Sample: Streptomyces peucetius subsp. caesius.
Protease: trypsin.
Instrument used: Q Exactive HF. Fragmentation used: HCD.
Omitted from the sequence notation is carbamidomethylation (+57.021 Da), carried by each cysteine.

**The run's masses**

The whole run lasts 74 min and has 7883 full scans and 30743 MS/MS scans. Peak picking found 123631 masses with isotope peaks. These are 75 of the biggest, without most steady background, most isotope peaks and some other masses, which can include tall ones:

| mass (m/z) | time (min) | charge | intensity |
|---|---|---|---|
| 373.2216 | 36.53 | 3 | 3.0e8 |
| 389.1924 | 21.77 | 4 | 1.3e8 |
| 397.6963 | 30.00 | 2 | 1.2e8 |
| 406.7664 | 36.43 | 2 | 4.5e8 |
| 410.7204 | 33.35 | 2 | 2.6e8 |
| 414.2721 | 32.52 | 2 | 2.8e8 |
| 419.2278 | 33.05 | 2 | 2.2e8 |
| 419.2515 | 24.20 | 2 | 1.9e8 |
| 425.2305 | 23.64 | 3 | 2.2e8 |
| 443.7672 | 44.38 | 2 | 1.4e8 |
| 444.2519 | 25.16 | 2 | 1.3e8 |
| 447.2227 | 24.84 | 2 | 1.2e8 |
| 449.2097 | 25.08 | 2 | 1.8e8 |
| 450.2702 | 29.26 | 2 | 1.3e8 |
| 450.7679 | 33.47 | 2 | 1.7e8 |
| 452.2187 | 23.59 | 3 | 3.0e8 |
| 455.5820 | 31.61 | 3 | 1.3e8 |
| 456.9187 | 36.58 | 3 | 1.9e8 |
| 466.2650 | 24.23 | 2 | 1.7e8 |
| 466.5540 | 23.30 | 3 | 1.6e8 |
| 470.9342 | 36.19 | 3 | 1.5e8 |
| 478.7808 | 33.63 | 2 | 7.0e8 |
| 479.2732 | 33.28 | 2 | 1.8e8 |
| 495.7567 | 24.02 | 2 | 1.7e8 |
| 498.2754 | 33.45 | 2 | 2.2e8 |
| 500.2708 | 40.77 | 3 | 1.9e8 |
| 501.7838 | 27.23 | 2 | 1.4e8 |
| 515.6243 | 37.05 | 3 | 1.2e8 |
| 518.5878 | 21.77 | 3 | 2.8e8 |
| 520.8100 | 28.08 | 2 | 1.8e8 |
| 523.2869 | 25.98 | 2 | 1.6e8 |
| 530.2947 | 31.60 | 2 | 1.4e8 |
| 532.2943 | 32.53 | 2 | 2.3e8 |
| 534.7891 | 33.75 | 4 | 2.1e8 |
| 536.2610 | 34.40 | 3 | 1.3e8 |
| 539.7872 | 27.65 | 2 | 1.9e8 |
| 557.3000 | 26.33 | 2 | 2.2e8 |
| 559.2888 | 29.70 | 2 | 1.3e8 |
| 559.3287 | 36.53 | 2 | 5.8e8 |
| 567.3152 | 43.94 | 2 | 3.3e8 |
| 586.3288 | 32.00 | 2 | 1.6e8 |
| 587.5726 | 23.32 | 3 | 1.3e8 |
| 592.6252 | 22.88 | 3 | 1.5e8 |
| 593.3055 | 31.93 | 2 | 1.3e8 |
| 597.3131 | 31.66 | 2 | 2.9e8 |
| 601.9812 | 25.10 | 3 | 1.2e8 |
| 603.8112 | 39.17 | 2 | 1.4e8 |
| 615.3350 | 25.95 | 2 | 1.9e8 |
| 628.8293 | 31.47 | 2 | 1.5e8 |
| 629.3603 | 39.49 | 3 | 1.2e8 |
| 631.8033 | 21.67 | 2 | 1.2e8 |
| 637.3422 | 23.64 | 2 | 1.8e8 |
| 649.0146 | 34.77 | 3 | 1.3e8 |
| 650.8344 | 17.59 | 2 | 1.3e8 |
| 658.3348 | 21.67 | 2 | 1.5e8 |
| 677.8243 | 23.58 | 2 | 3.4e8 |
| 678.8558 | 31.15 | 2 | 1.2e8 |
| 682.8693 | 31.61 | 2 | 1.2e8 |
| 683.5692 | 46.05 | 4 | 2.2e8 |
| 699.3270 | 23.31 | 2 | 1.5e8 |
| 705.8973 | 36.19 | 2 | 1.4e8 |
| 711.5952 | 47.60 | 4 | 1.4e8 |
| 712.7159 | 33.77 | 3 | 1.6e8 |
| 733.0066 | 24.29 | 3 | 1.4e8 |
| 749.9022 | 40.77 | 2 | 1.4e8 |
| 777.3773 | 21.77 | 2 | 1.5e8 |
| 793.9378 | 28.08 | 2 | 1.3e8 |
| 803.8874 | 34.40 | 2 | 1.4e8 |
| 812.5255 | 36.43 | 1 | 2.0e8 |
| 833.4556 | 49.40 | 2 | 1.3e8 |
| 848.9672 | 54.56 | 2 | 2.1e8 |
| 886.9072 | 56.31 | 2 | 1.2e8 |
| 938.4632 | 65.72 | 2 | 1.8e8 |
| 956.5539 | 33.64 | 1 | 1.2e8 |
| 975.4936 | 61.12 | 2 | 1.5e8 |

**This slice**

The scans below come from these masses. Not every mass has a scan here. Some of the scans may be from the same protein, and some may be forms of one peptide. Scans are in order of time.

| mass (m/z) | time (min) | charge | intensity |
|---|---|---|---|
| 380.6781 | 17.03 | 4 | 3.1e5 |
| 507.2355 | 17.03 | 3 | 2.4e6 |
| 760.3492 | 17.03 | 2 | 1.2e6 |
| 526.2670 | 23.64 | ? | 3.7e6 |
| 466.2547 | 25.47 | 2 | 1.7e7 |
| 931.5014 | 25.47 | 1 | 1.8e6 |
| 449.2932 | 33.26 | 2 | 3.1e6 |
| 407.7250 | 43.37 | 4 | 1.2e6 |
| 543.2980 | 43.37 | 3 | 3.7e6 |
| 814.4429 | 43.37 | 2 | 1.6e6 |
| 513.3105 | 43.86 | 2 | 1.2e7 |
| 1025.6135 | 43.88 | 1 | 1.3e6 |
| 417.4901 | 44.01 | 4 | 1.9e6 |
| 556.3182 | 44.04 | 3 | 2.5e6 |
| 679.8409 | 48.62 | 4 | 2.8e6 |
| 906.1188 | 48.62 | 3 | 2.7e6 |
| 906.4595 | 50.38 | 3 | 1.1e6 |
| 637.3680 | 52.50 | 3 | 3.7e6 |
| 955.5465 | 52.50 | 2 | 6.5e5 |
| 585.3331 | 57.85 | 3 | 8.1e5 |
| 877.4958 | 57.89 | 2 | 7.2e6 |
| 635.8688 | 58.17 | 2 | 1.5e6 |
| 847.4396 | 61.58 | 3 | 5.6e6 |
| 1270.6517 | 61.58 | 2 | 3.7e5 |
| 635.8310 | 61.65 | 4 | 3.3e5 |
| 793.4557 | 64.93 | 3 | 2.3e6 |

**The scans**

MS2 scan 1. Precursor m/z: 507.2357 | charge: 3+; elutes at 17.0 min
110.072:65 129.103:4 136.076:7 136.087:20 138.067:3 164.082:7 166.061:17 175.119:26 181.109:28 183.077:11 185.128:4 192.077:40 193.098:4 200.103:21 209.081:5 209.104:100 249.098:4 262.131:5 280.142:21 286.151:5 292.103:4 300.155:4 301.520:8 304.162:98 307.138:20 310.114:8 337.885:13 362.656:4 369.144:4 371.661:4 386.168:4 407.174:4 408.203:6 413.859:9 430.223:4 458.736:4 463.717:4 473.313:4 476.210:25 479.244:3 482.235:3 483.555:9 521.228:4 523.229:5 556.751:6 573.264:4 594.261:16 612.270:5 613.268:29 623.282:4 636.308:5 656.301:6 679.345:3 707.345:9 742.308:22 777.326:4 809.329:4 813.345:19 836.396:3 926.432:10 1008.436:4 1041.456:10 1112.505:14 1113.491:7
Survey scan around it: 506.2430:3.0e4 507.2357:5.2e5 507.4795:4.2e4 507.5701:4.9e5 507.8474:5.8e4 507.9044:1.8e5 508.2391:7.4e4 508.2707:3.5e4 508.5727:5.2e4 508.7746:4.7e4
Fragment matches: 209.104 b2, 304.162 y2, 110.072 H immonium, 613.268 y5, 181.109 a2, 175.119 y1, 476.210 y4, 742.308 y6, 280.142 b3, 200.103 internal-AQ, 307.138 y5++, 813.345 y7, 594.261 b6, 1112.505 y10, 926.432 y8, 1041.456 y9, 707.345 b7, 483.555 y13+++, 310.114 internal-HGD, 408.203 b4, 656.301 y12++, 556.751 y10++, 262.131 b3-H2O, 286.151 y2-H2O, 612.270 y11-NH3++, 386.168 internal-AQAD, 463.717 y8++, 407.174 y7++, 521.228 y9++, 371.661 y6++, 300.155 internal-ADL, 185.128 internal-LA, 362.656 y6-H2O++, 479.244 b5
Match: AHAQADLAEHGDER
Conf.: 99%

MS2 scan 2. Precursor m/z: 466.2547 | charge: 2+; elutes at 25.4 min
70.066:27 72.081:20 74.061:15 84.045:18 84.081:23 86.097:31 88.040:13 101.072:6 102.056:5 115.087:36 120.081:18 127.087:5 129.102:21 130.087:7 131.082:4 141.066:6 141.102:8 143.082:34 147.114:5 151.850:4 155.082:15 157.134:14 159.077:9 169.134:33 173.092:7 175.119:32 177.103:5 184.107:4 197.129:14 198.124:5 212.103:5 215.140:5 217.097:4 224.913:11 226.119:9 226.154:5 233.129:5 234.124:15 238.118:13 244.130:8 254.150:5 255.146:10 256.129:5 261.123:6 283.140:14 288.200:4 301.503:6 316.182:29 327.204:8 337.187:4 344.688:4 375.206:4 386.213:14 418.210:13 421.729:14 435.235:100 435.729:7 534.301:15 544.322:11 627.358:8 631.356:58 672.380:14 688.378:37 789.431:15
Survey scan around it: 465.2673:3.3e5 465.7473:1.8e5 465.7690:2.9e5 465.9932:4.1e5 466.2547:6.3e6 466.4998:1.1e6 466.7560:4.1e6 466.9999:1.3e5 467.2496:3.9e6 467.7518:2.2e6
Fragment matches: 435.235 y3, 631.356 y5, 688.378 y6, 115.087 a2, 143.082 b2, 169.134 internal-PV-CO, 175.119 y1, 316.182 y5++, 70.066 P immonium, 72.081 V immonium, 534.301 y4, 74.061 T immonium, 789.431 y7, 155.082 internal-GP, 386.213 y7-H2O++, 283.140 b4-H2O, 421.729 y8-H2O++, 197.129 internal-PV, 238.118 internal-TGP-H2O, 418.210 y3-NH3, 159.077 internal-TG, 226.119 b3-H2O, 244.130 b3, 173.092 internal-AT, 141.066 internal-TG-H2O, 261.123 internal-PY, 254.150 internal-GPV, 127.087 internal-GP-CO, 233.129 internal-PY-CO, 256.129 internal-TGP, 131.082 internal-TG-CO
Match: AATGPVPYR
Conf.: 99%

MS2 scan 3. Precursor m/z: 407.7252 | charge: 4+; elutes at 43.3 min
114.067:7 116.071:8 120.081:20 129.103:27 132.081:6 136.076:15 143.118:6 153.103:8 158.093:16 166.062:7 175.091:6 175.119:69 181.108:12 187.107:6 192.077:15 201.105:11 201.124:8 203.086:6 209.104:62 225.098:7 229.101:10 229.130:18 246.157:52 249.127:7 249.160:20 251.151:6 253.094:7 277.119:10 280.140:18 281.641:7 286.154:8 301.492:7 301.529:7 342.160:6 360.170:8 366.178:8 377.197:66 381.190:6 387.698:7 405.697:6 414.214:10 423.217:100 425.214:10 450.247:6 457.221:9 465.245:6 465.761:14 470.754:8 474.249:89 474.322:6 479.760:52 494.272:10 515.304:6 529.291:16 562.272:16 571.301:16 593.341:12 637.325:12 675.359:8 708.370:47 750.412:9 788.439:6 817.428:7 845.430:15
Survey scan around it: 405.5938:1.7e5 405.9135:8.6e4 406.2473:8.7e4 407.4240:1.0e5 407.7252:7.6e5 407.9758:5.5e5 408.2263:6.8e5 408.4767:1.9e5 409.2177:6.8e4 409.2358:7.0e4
Fragment matches: 423.217 b8++, 474.249 y4, 175.119 y1, 377.197 y3, 209.104 b2, 479.760 b9++, 246.157 y2, 708.370 b7, 229.130 y2-NH3, 280.140 b3, 571.301 y5, 158.093 y1-NH3, 529.291 b10++, 845.430 b8, 593.341 b6, 181.108 a2, 201.105 internal-PM-CO, 414.214 b8-H2O++, 494.272 b5, 229.101 internal-PM, 457.221 y4-NH3, 286.154 y5++, 360.170 y3-NH3, 366.178 internal-DHL, 470.754 b9-H2O++, 253.094 internal-DH, 225.098 internal-DH-CO, 817.428 a8, 465.245 internal-LVDH, 175.091 internal-MA-CO, 203.086 internal-MA, 251.151 internal-HL, 450.247 y12+++, 381.190 b4
Match: AHATLVDHLVPPMAR
Conf.: 99%

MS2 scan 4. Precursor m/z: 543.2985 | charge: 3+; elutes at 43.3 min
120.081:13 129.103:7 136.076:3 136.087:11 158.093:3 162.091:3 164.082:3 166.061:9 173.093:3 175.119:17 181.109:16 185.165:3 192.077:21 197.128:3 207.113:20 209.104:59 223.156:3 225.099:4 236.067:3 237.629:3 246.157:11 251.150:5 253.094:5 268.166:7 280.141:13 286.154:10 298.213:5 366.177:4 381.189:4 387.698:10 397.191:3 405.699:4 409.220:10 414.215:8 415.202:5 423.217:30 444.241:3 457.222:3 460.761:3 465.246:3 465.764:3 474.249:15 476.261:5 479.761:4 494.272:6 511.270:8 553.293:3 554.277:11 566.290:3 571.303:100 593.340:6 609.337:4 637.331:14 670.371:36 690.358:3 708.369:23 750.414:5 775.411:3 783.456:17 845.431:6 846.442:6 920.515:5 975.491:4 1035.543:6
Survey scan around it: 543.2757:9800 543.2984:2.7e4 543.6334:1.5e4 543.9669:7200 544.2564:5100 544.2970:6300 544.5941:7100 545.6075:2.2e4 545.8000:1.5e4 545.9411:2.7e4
Same neutral mass as scan 3, at another charge and at about the same time. Recurring here: scan 3's b8, b8++, b9++, y1, y2, y4, y5 and y5++.
Fragment matches: 571.303 y5, 209.104 b2, 670.371 y6, 423.217 b8++, 708.369 b7, 783.456 y7, 175.119 y1, 181.109 a2, 474.249 y4, 280.141 b3, 246.157 y2, 554.277 y5-NH3, 286.154 y5++, 414.215 b8-H2O++, 845.431 b8, 593.340 b6, 1035.543 y9, 494.272 b5, 476.261 b5-H2O, 253.094 internal-DH, 251.150 internal-HL, 920.515 y8, 225.099 internal-DH-CO, 366.177 internal-DHL, 381.189 b4, 479.761 b9++, 690.358 b7-H2O, 465.246 internal-LVDH, 223.156 internal-HL-CO, 158.093 y1-NH3, 397.191 internal-PPMA, 460.761 y8++, 173.093 internal-AT, 457.222 y4-NH3, 197.128 internal-VP, 237.629 y4++
Match: AHATLVDHLVPPMAR
Conf.: 99%

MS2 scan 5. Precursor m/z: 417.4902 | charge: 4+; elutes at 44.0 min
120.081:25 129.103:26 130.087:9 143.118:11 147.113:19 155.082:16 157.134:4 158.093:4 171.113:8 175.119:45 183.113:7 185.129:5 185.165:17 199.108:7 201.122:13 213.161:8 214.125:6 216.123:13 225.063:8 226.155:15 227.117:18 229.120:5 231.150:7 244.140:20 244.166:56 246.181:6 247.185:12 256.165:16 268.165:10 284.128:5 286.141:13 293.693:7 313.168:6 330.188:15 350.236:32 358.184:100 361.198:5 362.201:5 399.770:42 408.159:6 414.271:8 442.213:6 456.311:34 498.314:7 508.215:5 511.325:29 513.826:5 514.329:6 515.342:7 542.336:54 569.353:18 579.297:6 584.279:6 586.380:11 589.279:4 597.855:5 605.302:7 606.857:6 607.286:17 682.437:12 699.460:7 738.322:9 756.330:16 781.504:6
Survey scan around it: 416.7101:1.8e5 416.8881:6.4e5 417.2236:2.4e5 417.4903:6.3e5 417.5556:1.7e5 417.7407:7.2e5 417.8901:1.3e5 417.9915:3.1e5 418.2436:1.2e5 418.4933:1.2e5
Fragment matches: 358.184 b3, 542.336 y10++, 175.119 y1, 399.770 y7++, 456.311 y8++, 350.236 y6++, 244.140 b2, 227.117 b2-NH3, 569.353 y5-NH3, 185.165 internal-IV-CO, 256.165 internal-LAA, 756.330 b7, 330.188 a3, 201.122 internal-DI-CO, 286.141 internal-GDI, 682.437 y6-NH3, 586.380 y5, 738.322 b7-H2O, 213.161 internal-IV, 515.342 y4, 293.693 y5++, 699.460 y6, 498.314 y4-NH3, 781.504 y7-NH3, 606.857 y11++, 584.279 b5, 514.329 y9++ M+1, 185.129 internal-LA, 597.855 y11-H2O++, 513.826 y9++, 229.120 internal-DI, 284.128 b5-NH3++, 157.134 internal-LA-CO, 158.093 y1-NH3
Match: SRNPEGDIVLAALRR
Conf.: 99%

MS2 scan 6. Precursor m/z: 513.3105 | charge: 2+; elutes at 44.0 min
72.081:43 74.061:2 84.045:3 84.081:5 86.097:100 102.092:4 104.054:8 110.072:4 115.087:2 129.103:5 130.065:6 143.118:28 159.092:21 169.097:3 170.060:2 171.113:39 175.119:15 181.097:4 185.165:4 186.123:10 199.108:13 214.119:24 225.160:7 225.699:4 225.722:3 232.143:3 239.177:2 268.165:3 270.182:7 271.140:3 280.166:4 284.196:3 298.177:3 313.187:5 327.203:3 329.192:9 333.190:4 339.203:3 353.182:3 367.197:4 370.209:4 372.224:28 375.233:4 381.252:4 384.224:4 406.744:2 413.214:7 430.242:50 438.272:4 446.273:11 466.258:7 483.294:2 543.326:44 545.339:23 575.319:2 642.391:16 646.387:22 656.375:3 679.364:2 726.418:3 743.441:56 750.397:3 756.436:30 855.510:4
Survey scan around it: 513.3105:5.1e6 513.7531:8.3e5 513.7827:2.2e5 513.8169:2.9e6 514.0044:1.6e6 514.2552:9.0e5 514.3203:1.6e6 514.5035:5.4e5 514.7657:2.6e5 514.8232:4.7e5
Fragment matches: 86.097 L/I immonium, 430.242 y4, 543.326 y5, 72.081 V immonium, 171.113 b2, 756.436 y7, 143.118 a2, 214.119 internal-VN, 642.391 y6, 175.119 y1, 199.108 internal-PT, 186.123 internal-VN-CO, 413.214 y4-NH3, 270.182 b3, 313.187 y6-NH3++, 181.097 internal-PT-H2O, 384.224 b4, 370.209 y7-NH3++, 855.510 y8, 367.197 b4-NH3, 333.190 y3, 327.203 internal-LVN, 232.143 y2, 483.294 b5, 74.061 T immonium
Match: GLVNVLPTGR
Conf.: 99%

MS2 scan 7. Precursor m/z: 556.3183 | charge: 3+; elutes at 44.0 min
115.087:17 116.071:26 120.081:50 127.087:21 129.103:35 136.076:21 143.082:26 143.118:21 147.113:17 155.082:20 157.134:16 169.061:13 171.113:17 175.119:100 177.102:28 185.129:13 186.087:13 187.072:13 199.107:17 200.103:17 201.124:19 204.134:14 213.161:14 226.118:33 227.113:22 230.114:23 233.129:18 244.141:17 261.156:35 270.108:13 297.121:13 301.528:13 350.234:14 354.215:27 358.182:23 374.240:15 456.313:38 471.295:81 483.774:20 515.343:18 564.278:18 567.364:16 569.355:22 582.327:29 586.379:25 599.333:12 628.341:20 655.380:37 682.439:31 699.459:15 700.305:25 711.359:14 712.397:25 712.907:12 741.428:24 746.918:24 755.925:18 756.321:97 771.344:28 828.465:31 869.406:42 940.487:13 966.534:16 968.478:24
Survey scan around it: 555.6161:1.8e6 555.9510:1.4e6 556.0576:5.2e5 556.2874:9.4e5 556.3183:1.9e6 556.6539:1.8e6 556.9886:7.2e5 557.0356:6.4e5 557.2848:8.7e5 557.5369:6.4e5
The same neutral mass as scan 5, at another charge and at about the same time. Recurring here: that scan's b3, b7, y1, y4, y5, y6, y6++ and y8++.
Fragment matches: 175.119 y1, 756.321 b7, 869.406 b8, 456.313 y8++, 655.380 y12++, 682.439 y6-NH3, 586.379 y5, 712.397 y13++, 746.918 b14++, 968.478 b9, 358.182 b3, 227.113 b2-NH3, 569.355 y5-NH3, 515.343 y4, 244.141 b2, 699.459 y6, 350.234 y6++, 940.487 a9
Match: SRNPEGDIVLAALRR
Conf.: 99%

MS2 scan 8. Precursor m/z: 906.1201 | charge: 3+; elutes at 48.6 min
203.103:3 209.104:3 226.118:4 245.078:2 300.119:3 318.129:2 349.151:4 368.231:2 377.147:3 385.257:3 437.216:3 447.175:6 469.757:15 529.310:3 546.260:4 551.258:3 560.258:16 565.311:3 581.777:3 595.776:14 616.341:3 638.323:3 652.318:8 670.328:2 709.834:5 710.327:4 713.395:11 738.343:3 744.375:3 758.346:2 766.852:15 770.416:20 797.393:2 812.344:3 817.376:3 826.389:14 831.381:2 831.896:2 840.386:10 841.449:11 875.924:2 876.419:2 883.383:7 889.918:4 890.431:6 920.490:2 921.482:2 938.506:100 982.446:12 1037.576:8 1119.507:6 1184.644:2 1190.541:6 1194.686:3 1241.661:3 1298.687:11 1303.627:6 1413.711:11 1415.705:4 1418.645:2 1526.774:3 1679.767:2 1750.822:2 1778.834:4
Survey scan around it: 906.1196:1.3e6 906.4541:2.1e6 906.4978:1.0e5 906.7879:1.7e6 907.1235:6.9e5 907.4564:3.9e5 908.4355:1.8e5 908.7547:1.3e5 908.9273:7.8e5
Fragment matches: 938.506 y10, 770.416 y8, 560.258 b5, 766.852 b15++, 469.757 y10++, 595.776 b11++, 982.446 b9, 1413.711 y15, 1298.687 y14, 841.449 y9, 713.395 y7, 840.386 b16++, 1037.576 y11, 652.318 b12++, 883.383 b8, 1119.507 b10, 447.175 b4, 1303.627 b12, 1190.541 b11, 709.834 b13++, 226.118 internal-PAG, 1778.834 b17, 889.918 b17++, 551.258 b10-H2O++, 1241.661 y13, 812.344 b7, 203.103 b2, 616.341 y6, 738.343 b14++, 300.119 b3-H2O, 529.310 y5, 385.257 y3, 437.216 internal-IDHA, 209.104 internal-HA, 377.147 internal-N[Deamidated]GGF, 245.078 internal-DE, 921.482 y10-NH3, 318.129 b3, 1679.767 b16, 831.381 b16-H2O++, 758.346 b15-NH3++, 1418.645 b13, 1184.644 y12, 920.490 y10-H2O, 368.231 y3-NH3
Match: TTDEIDHAVHALN[Deamidated]GGFVPAGPSGSPLR
Conf.: 99%

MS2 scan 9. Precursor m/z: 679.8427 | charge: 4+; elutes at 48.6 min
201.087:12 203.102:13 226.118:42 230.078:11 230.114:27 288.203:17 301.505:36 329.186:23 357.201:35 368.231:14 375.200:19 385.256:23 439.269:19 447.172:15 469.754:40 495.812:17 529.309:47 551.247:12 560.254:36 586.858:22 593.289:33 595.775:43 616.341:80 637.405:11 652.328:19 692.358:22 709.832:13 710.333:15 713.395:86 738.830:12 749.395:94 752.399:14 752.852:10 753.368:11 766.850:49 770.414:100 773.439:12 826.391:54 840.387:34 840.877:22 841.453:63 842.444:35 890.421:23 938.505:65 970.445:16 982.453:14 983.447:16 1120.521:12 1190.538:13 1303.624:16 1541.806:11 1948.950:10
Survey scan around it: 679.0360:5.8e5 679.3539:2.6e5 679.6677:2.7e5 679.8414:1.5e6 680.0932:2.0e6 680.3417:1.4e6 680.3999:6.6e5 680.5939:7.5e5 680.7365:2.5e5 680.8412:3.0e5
Same neutral mass as scan 8, in a different charge state and at about the same time. The peaks in common include scan 8's y3, y5, y6, y7, y8, y9, y10 and y10++.
Fragment matches: 770.414 y8, 713.395 y7, 616.341 y6, 938.505 y10, 841.453 y9, 766.850 b15++, 529.309 y5, 595.775 b11++, 226.118 internal-PAG, 469.754 y10++, 560.254 b5, 357.201 y7++, 840.387 b16++, 385.256 y3, 288.203 y2, 1303.624 b12, 447.172 b4, 710.333 b13++ M+1, 982.453 b9, 368.231 y3-NH3, 752.399 y8-H2O, 1190.538 b11, 709.832 b13++, 203.102 b2, 551.247 b10-H2O++, 230.078 internal-N[Deamidated]GG
Match: TTDEIDHAVHALN[Deamidated]GGFVPAGPSGSPLR
Conf.: 98%

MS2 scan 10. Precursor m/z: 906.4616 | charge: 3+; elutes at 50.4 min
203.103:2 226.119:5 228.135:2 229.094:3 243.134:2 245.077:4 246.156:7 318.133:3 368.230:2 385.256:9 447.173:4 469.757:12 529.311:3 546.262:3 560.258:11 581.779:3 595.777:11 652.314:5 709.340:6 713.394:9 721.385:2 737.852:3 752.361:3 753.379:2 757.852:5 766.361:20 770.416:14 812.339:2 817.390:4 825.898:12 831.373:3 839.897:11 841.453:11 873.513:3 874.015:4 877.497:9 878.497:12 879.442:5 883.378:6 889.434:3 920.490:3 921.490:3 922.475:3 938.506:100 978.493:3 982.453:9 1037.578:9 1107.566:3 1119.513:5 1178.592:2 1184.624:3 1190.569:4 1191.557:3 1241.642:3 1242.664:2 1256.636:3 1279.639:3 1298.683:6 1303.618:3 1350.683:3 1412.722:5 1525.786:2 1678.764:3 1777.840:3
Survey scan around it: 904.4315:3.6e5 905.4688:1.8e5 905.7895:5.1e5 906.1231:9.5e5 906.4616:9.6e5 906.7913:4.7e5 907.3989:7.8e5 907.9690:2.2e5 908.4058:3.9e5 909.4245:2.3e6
Fragment matches: 938.506 y10, 766.361 b15++, 770.416 y8, 469.757 y10++, 560.258 b5, 595.777 b11++, 841.453 y9, 839.897 b16++, 982.453 b9, 713.394 y7, 385.256 y3, 1037.578 y11, 709.340 b13++, 883.378 b8, 1298.683 y14, 1412.722 y15, 652.314 b12++, 1119.513 b10, 226.119 internal-PAG, 757.852 b15-NH3++, 447.173 b4, 245.077 internal-DE, 889.434 b17++, 229.094 internal-NGG, 831.373 b16-NH3++, 737.852 b14++, 921.490 y10-NH3, 1184.624 y12, 1777.840 b17, 529.311 y5, 1303.618 b12, 920.490 y10-H2O, 318.133 b3, 1678.764 b16, 812.339 b7, 368.230 y3-NH3, 243.134 internal-EI, 203.103 b2, 753.379 y8-NH3, 228.135 y4-NH3++
Match: TTDEIDHAVHALNGGFVPAGPSGSPLR at M+2
Conf.: 99%

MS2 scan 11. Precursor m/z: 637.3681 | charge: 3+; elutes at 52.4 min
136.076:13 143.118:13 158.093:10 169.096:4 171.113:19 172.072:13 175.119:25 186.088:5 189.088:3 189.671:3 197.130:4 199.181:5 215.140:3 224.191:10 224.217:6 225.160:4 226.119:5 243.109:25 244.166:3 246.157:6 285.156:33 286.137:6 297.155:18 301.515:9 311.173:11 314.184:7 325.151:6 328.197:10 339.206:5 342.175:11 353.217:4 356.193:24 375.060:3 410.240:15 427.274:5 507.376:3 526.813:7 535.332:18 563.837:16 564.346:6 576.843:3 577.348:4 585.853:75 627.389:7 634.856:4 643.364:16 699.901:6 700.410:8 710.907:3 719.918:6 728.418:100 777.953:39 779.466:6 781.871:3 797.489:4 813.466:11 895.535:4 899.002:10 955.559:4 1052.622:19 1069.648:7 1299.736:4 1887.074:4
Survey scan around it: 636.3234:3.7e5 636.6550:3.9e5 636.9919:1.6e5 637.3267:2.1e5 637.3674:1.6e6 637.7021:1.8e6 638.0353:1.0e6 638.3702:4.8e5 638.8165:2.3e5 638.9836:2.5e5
Fragment matches: 728.418 y14++, 585.853 y11++, 777.953 y15++, 285.156 b3, 243.109 internal-GNA, 175.119 y1, 356.193 b4, 1052.622 y10-NH3, 171.113 b2, 535.332 y10++, 643.364 y12++, 172.072 internal-GN, 143.118 a2, 813.466 y16++, 342.175 internal-GNAV, 328.197 a4, 899.002 y18++, 158.093 y1-NH3, 1069.648 y10, 526.813 y10-NH3++, 627.389 y5-NH3, 699.901 y13++, 427.274 y3-NH3, 186.088 internal-NA, 169.096 internal-PA, 577.348 y11-H2O++ M+1, 634.856 y12-NH3++, 576.843 y11-H2O++
Match: IGNAVGLDTPASAVSLLRR
Conf.: 99%

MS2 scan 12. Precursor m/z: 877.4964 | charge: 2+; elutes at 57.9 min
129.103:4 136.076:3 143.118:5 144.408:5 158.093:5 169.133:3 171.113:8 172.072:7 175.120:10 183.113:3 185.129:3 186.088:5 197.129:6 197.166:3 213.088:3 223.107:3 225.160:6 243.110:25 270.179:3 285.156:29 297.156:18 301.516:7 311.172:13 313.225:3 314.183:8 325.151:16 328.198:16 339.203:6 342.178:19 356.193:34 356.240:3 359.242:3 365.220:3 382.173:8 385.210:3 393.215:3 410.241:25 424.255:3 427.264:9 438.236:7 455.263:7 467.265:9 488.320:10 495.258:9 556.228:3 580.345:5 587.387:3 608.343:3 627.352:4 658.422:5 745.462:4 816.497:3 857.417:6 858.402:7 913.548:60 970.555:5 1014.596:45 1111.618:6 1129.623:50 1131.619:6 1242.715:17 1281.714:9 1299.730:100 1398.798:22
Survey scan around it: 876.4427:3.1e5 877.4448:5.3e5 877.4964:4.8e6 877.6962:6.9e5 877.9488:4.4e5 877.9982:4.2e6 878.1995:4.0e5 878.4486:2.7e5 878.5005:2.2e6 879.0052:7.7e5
Against scan 11, this peptide measures about 156.10 Da lighter. Shared peaks include scan 11's b2, b3, b4 and y1. Moved by the same mass: scan 11's y10 to 913.548 (y9 here).
Fragment matches: 1299.730 y13, 913.548 y9, 1129.623 y11, 1014.596 y10, 356.193 b4, 285.156 b3, 243.110 internal-GNA, 1398.798 y14, 342.178 internal-GNAV, 1242.715 y12, 328.198 a4, 175.120 y1, 488.320 y4, 1281.714 y13-H2O, 495.258 b6-NH3, 427.264 a5, 171.113 b2, 438.236 b5-NH3, 455.263 b5, 172.072 internal-GN, 1111.618 y11-H2O, 186.088 internal-NA, 143.118 a2, 658.422 y6, 158.093 y1-NH3, 745.462 y7, 816.497 y8, 587.387 y5, 608.343 b7-NH3, 385.210 internal-VGLD
Match: IGNAVGLDTPASAVSLLR
Conf.: 99%

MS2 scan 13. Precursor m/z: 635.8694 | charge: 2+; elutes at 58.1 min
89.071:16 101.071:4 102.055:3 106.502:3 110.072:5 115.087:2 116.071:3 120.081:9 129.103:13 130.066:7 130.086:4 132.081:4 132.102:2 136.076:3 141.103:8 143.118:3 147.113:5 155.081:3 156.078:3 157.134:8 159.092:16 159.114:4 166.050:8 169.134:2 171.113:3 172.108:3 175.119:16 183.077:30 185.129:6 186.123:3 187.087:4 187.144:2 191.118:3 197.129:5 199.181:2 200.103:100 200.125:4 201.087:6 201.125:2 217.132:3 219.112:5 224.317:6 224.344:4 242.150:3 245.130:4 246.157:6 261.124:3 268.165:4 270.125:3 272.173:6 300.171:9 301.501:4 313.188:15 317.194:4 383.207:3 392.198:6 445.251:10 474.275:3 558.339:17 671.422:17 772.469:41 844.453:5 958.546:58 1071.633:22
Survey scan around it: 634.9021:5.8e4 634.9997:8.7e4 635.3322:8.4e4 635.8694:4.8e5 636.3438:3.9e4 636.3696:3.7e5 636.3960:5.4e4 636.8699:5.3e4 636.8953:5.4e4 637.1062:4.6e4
Fragment matches: 200.103 b2, 958.546 y8, 772.469 y7, 183.077 b2-NH3, 1071.633 y9, 558.339 y5, 671.422 y6, 175.119 y1, 159.092 W immonium, 313.188 b3, 445.251 y4, 300.171 y3-NH3, 246.157 y2, 101.071 Q immonium, 317.194 y3, 242.150 internal-QI, 172.108 a2
Match: AQIWTLIQAAR
Conf.: 99%

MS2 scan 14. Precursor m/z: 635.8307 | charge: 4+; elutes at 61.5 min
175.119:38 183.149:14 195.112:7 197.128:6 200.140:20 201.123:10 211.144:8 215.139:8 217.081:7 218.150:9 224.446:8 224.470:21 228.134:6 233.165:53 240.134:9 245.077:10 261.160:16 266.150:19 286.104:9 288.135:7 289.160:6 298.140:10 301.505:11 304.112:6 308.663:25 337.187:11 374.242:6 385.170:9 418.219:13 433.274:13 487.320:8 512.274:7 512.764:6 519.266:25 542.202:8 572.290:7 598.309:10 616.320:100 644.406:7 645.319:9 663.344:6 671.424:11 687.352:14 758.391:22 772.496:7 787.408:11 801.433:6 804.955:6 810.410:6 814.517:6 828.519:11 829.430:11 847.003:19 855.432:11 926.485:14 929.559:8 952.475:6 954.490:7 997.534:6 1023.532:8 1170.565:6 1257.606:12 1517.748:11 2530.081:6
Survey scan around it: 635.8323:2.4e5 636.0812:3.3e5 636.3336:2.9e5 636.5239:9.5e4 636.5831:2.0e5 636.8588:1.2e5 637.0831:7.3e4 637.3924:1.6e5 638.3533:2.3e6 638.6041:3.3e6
Fragment matches: 616.320 y5, 233.165 a2, 175.119 y1, 308.663 y5++, 519.266 y4, 758.391 y7, 266.150 internal-PPA, 261.160 b2, 687.352 y6, 926.485 y9, 418.219 y3, 829.430 y8, 337.187 internal-PPAA, 1517.748 b14, 201.123 internal-LS, 598.309 y5-H2O, 286.104 internal-SDT-H2O, 645.319 b6-H2O, 240.134 internal-PAA, 1023.532 y10, 215.139 internal-LT, 195.112 internal-PP, 288.135 internal-TW, 512.274 y10++, 217.081 internal-DT, 197.128 internal-LT-H2O, 304.112 internal-SDT
Match: FLSDTVLLTGHGFEPPAAAPTWGR
Conf.: 90%

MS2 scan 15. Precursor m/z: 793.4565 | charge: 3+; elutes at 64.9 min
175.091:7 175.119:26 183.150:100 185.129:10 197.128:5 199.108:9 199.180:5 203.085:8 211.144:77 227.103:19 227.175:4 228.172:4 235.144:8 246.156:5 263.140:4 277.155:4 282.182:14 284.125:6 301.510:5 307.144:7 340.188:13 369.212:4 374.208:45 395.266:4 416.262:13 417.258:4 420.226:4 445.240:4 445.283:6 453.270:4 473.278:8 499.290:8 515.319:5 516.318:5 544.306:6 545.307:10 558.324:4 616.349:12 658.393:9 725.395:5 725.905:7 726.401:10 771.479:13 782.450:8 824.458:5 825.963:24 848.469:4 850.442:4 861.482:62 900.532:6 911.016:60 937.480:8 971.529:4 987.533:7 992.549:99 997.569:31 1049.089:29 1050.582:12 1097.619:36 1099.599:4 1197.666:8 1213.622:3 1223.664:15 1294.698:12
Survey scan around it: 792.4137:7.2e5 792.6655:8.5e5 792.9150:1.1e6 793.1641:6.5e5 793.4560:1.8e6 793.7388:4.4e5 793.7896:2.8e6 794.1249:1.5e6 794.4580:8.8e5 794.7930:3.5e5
Fragment matches: 183.150 internal-LP-CO, 992.549 y17++, 211.144 internal-LP, 861.482 y15++, 911.016 y16++, 374.208 internal-PLY, 1097.619 y19++, 997.569 y8, 1049.089 y18++, 175.119 y1, 825.963 y14++, 227.103 internal-PE, 1223.664 y10, 282.182 b3, 340.188 internal-PEL, 416.262 y3, 771.479 y6, 1294.698 y11, 545.307 y4, 185.129 b2, 726.401 y12++ M+1, 199.108 internal-PE-CO, 658.393 y5, 473.278 internal-PLYV, 235.144 internal-YV-CO, 782.450 y13++, 499.290 y8++, 725.905 y12++, 199.180 internal-LL-CO, 277.155 internal-LY, 263.140 internal-YV, 227.175 internal-LL, 453.270 internal-PELL, 395.266 b4, 558.324 b5
Match: ALPLYVASLRAPEPELLEQLR
Conf.: 99%

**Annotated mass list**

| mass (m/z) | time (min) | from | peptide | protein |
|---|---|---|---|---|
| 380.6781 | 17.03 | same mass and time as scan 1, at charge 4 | AHAQADLAEHGDER | cobN |
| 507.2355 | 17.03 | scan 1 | AHAQADLAEHGDER | cobN |
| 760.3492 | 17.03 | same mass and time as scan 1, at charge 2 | AHAQADLAEHGDER | cobN |
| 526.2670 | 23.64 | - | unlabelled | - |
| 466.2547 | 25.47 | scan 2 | AATGPVPYR | cobN |
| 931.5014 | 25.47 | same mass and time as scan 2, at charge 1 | AATGPVPYR | cobN |
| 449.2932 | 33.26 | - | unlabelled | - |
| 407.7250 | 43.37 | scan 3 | AHATLVDHLVPPMAR | cobN |
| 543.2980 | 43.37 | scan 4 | AHATLVDHLVPPMAR | cobN |
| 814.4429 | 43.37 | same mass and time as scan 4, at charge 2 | AHATLVDHLVPPMAR | cobN |
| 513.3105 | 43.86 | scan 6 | GLVNVLPTGR | cobN |
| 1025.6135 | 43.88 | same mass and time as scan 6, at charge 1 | GLVNVLPTGR | cobN |
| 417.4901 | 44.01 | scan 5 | SRNPEGDIVLAALRR | cobN |
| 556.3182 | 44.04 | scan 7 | SRNPEGDIVLAALRR | cobN |
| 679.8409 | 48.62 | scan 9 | TTDEIDHAVHALN[Deamidated]GGFVPAGPSGSPLR | cobN |
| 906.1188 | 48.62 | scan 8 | TTDEIDHAVHALN[Deamidated]GGFVPAGPSGSPLR | cobN |
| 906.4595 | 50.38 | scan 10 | TTDEIDHAVHALNGGFVPAGPSGSPLR at M+2 | cobN |
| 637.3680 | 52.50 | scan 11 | IGNAVGLDTPASAVSLLRR | cobN |
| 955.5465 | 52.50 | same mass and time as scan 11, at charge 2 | IGNAVGLDTPASAVSLLRR | cobN |
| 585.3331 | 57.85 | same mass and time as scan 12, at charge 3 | IGNAVGLDTPASAVSLLR | cobN |
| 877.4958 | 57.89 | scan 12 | IGNAVGLDTPASAVSLLR | cobN |
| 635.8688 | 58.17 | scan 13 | AQIWTLIQAAR | cobN |
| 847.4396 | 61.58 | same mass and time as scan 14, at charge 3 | FLSDTVLLTGHGFEPPAAAPTWGR | cobN |
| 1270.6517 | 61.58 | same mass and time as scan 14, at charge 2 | FLSDTVLLTGHGFEPPAAAPTWGR | cobN |
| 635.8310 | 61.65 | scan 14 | FLSDTVLLTGHGFEPPAAAPTWGR | cobN |
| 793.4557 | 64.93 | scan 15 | ALPLYVASLRAPEPELLEQLR | cobN |

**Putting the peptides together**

- Scans 1, 2, 3, 4, 5, 6, 7, 8, 9, 10, 11, 12, 13, 14 and 15: 11 peptides of Cobaltochelatase subunit CobN (cobN, A0ABY6I545). These scans cover residues 31-39, 131-154, 200-220, 361-379, 466-480, 586-600, 633-643, 783-819 and 955-968 of its 1212 residues.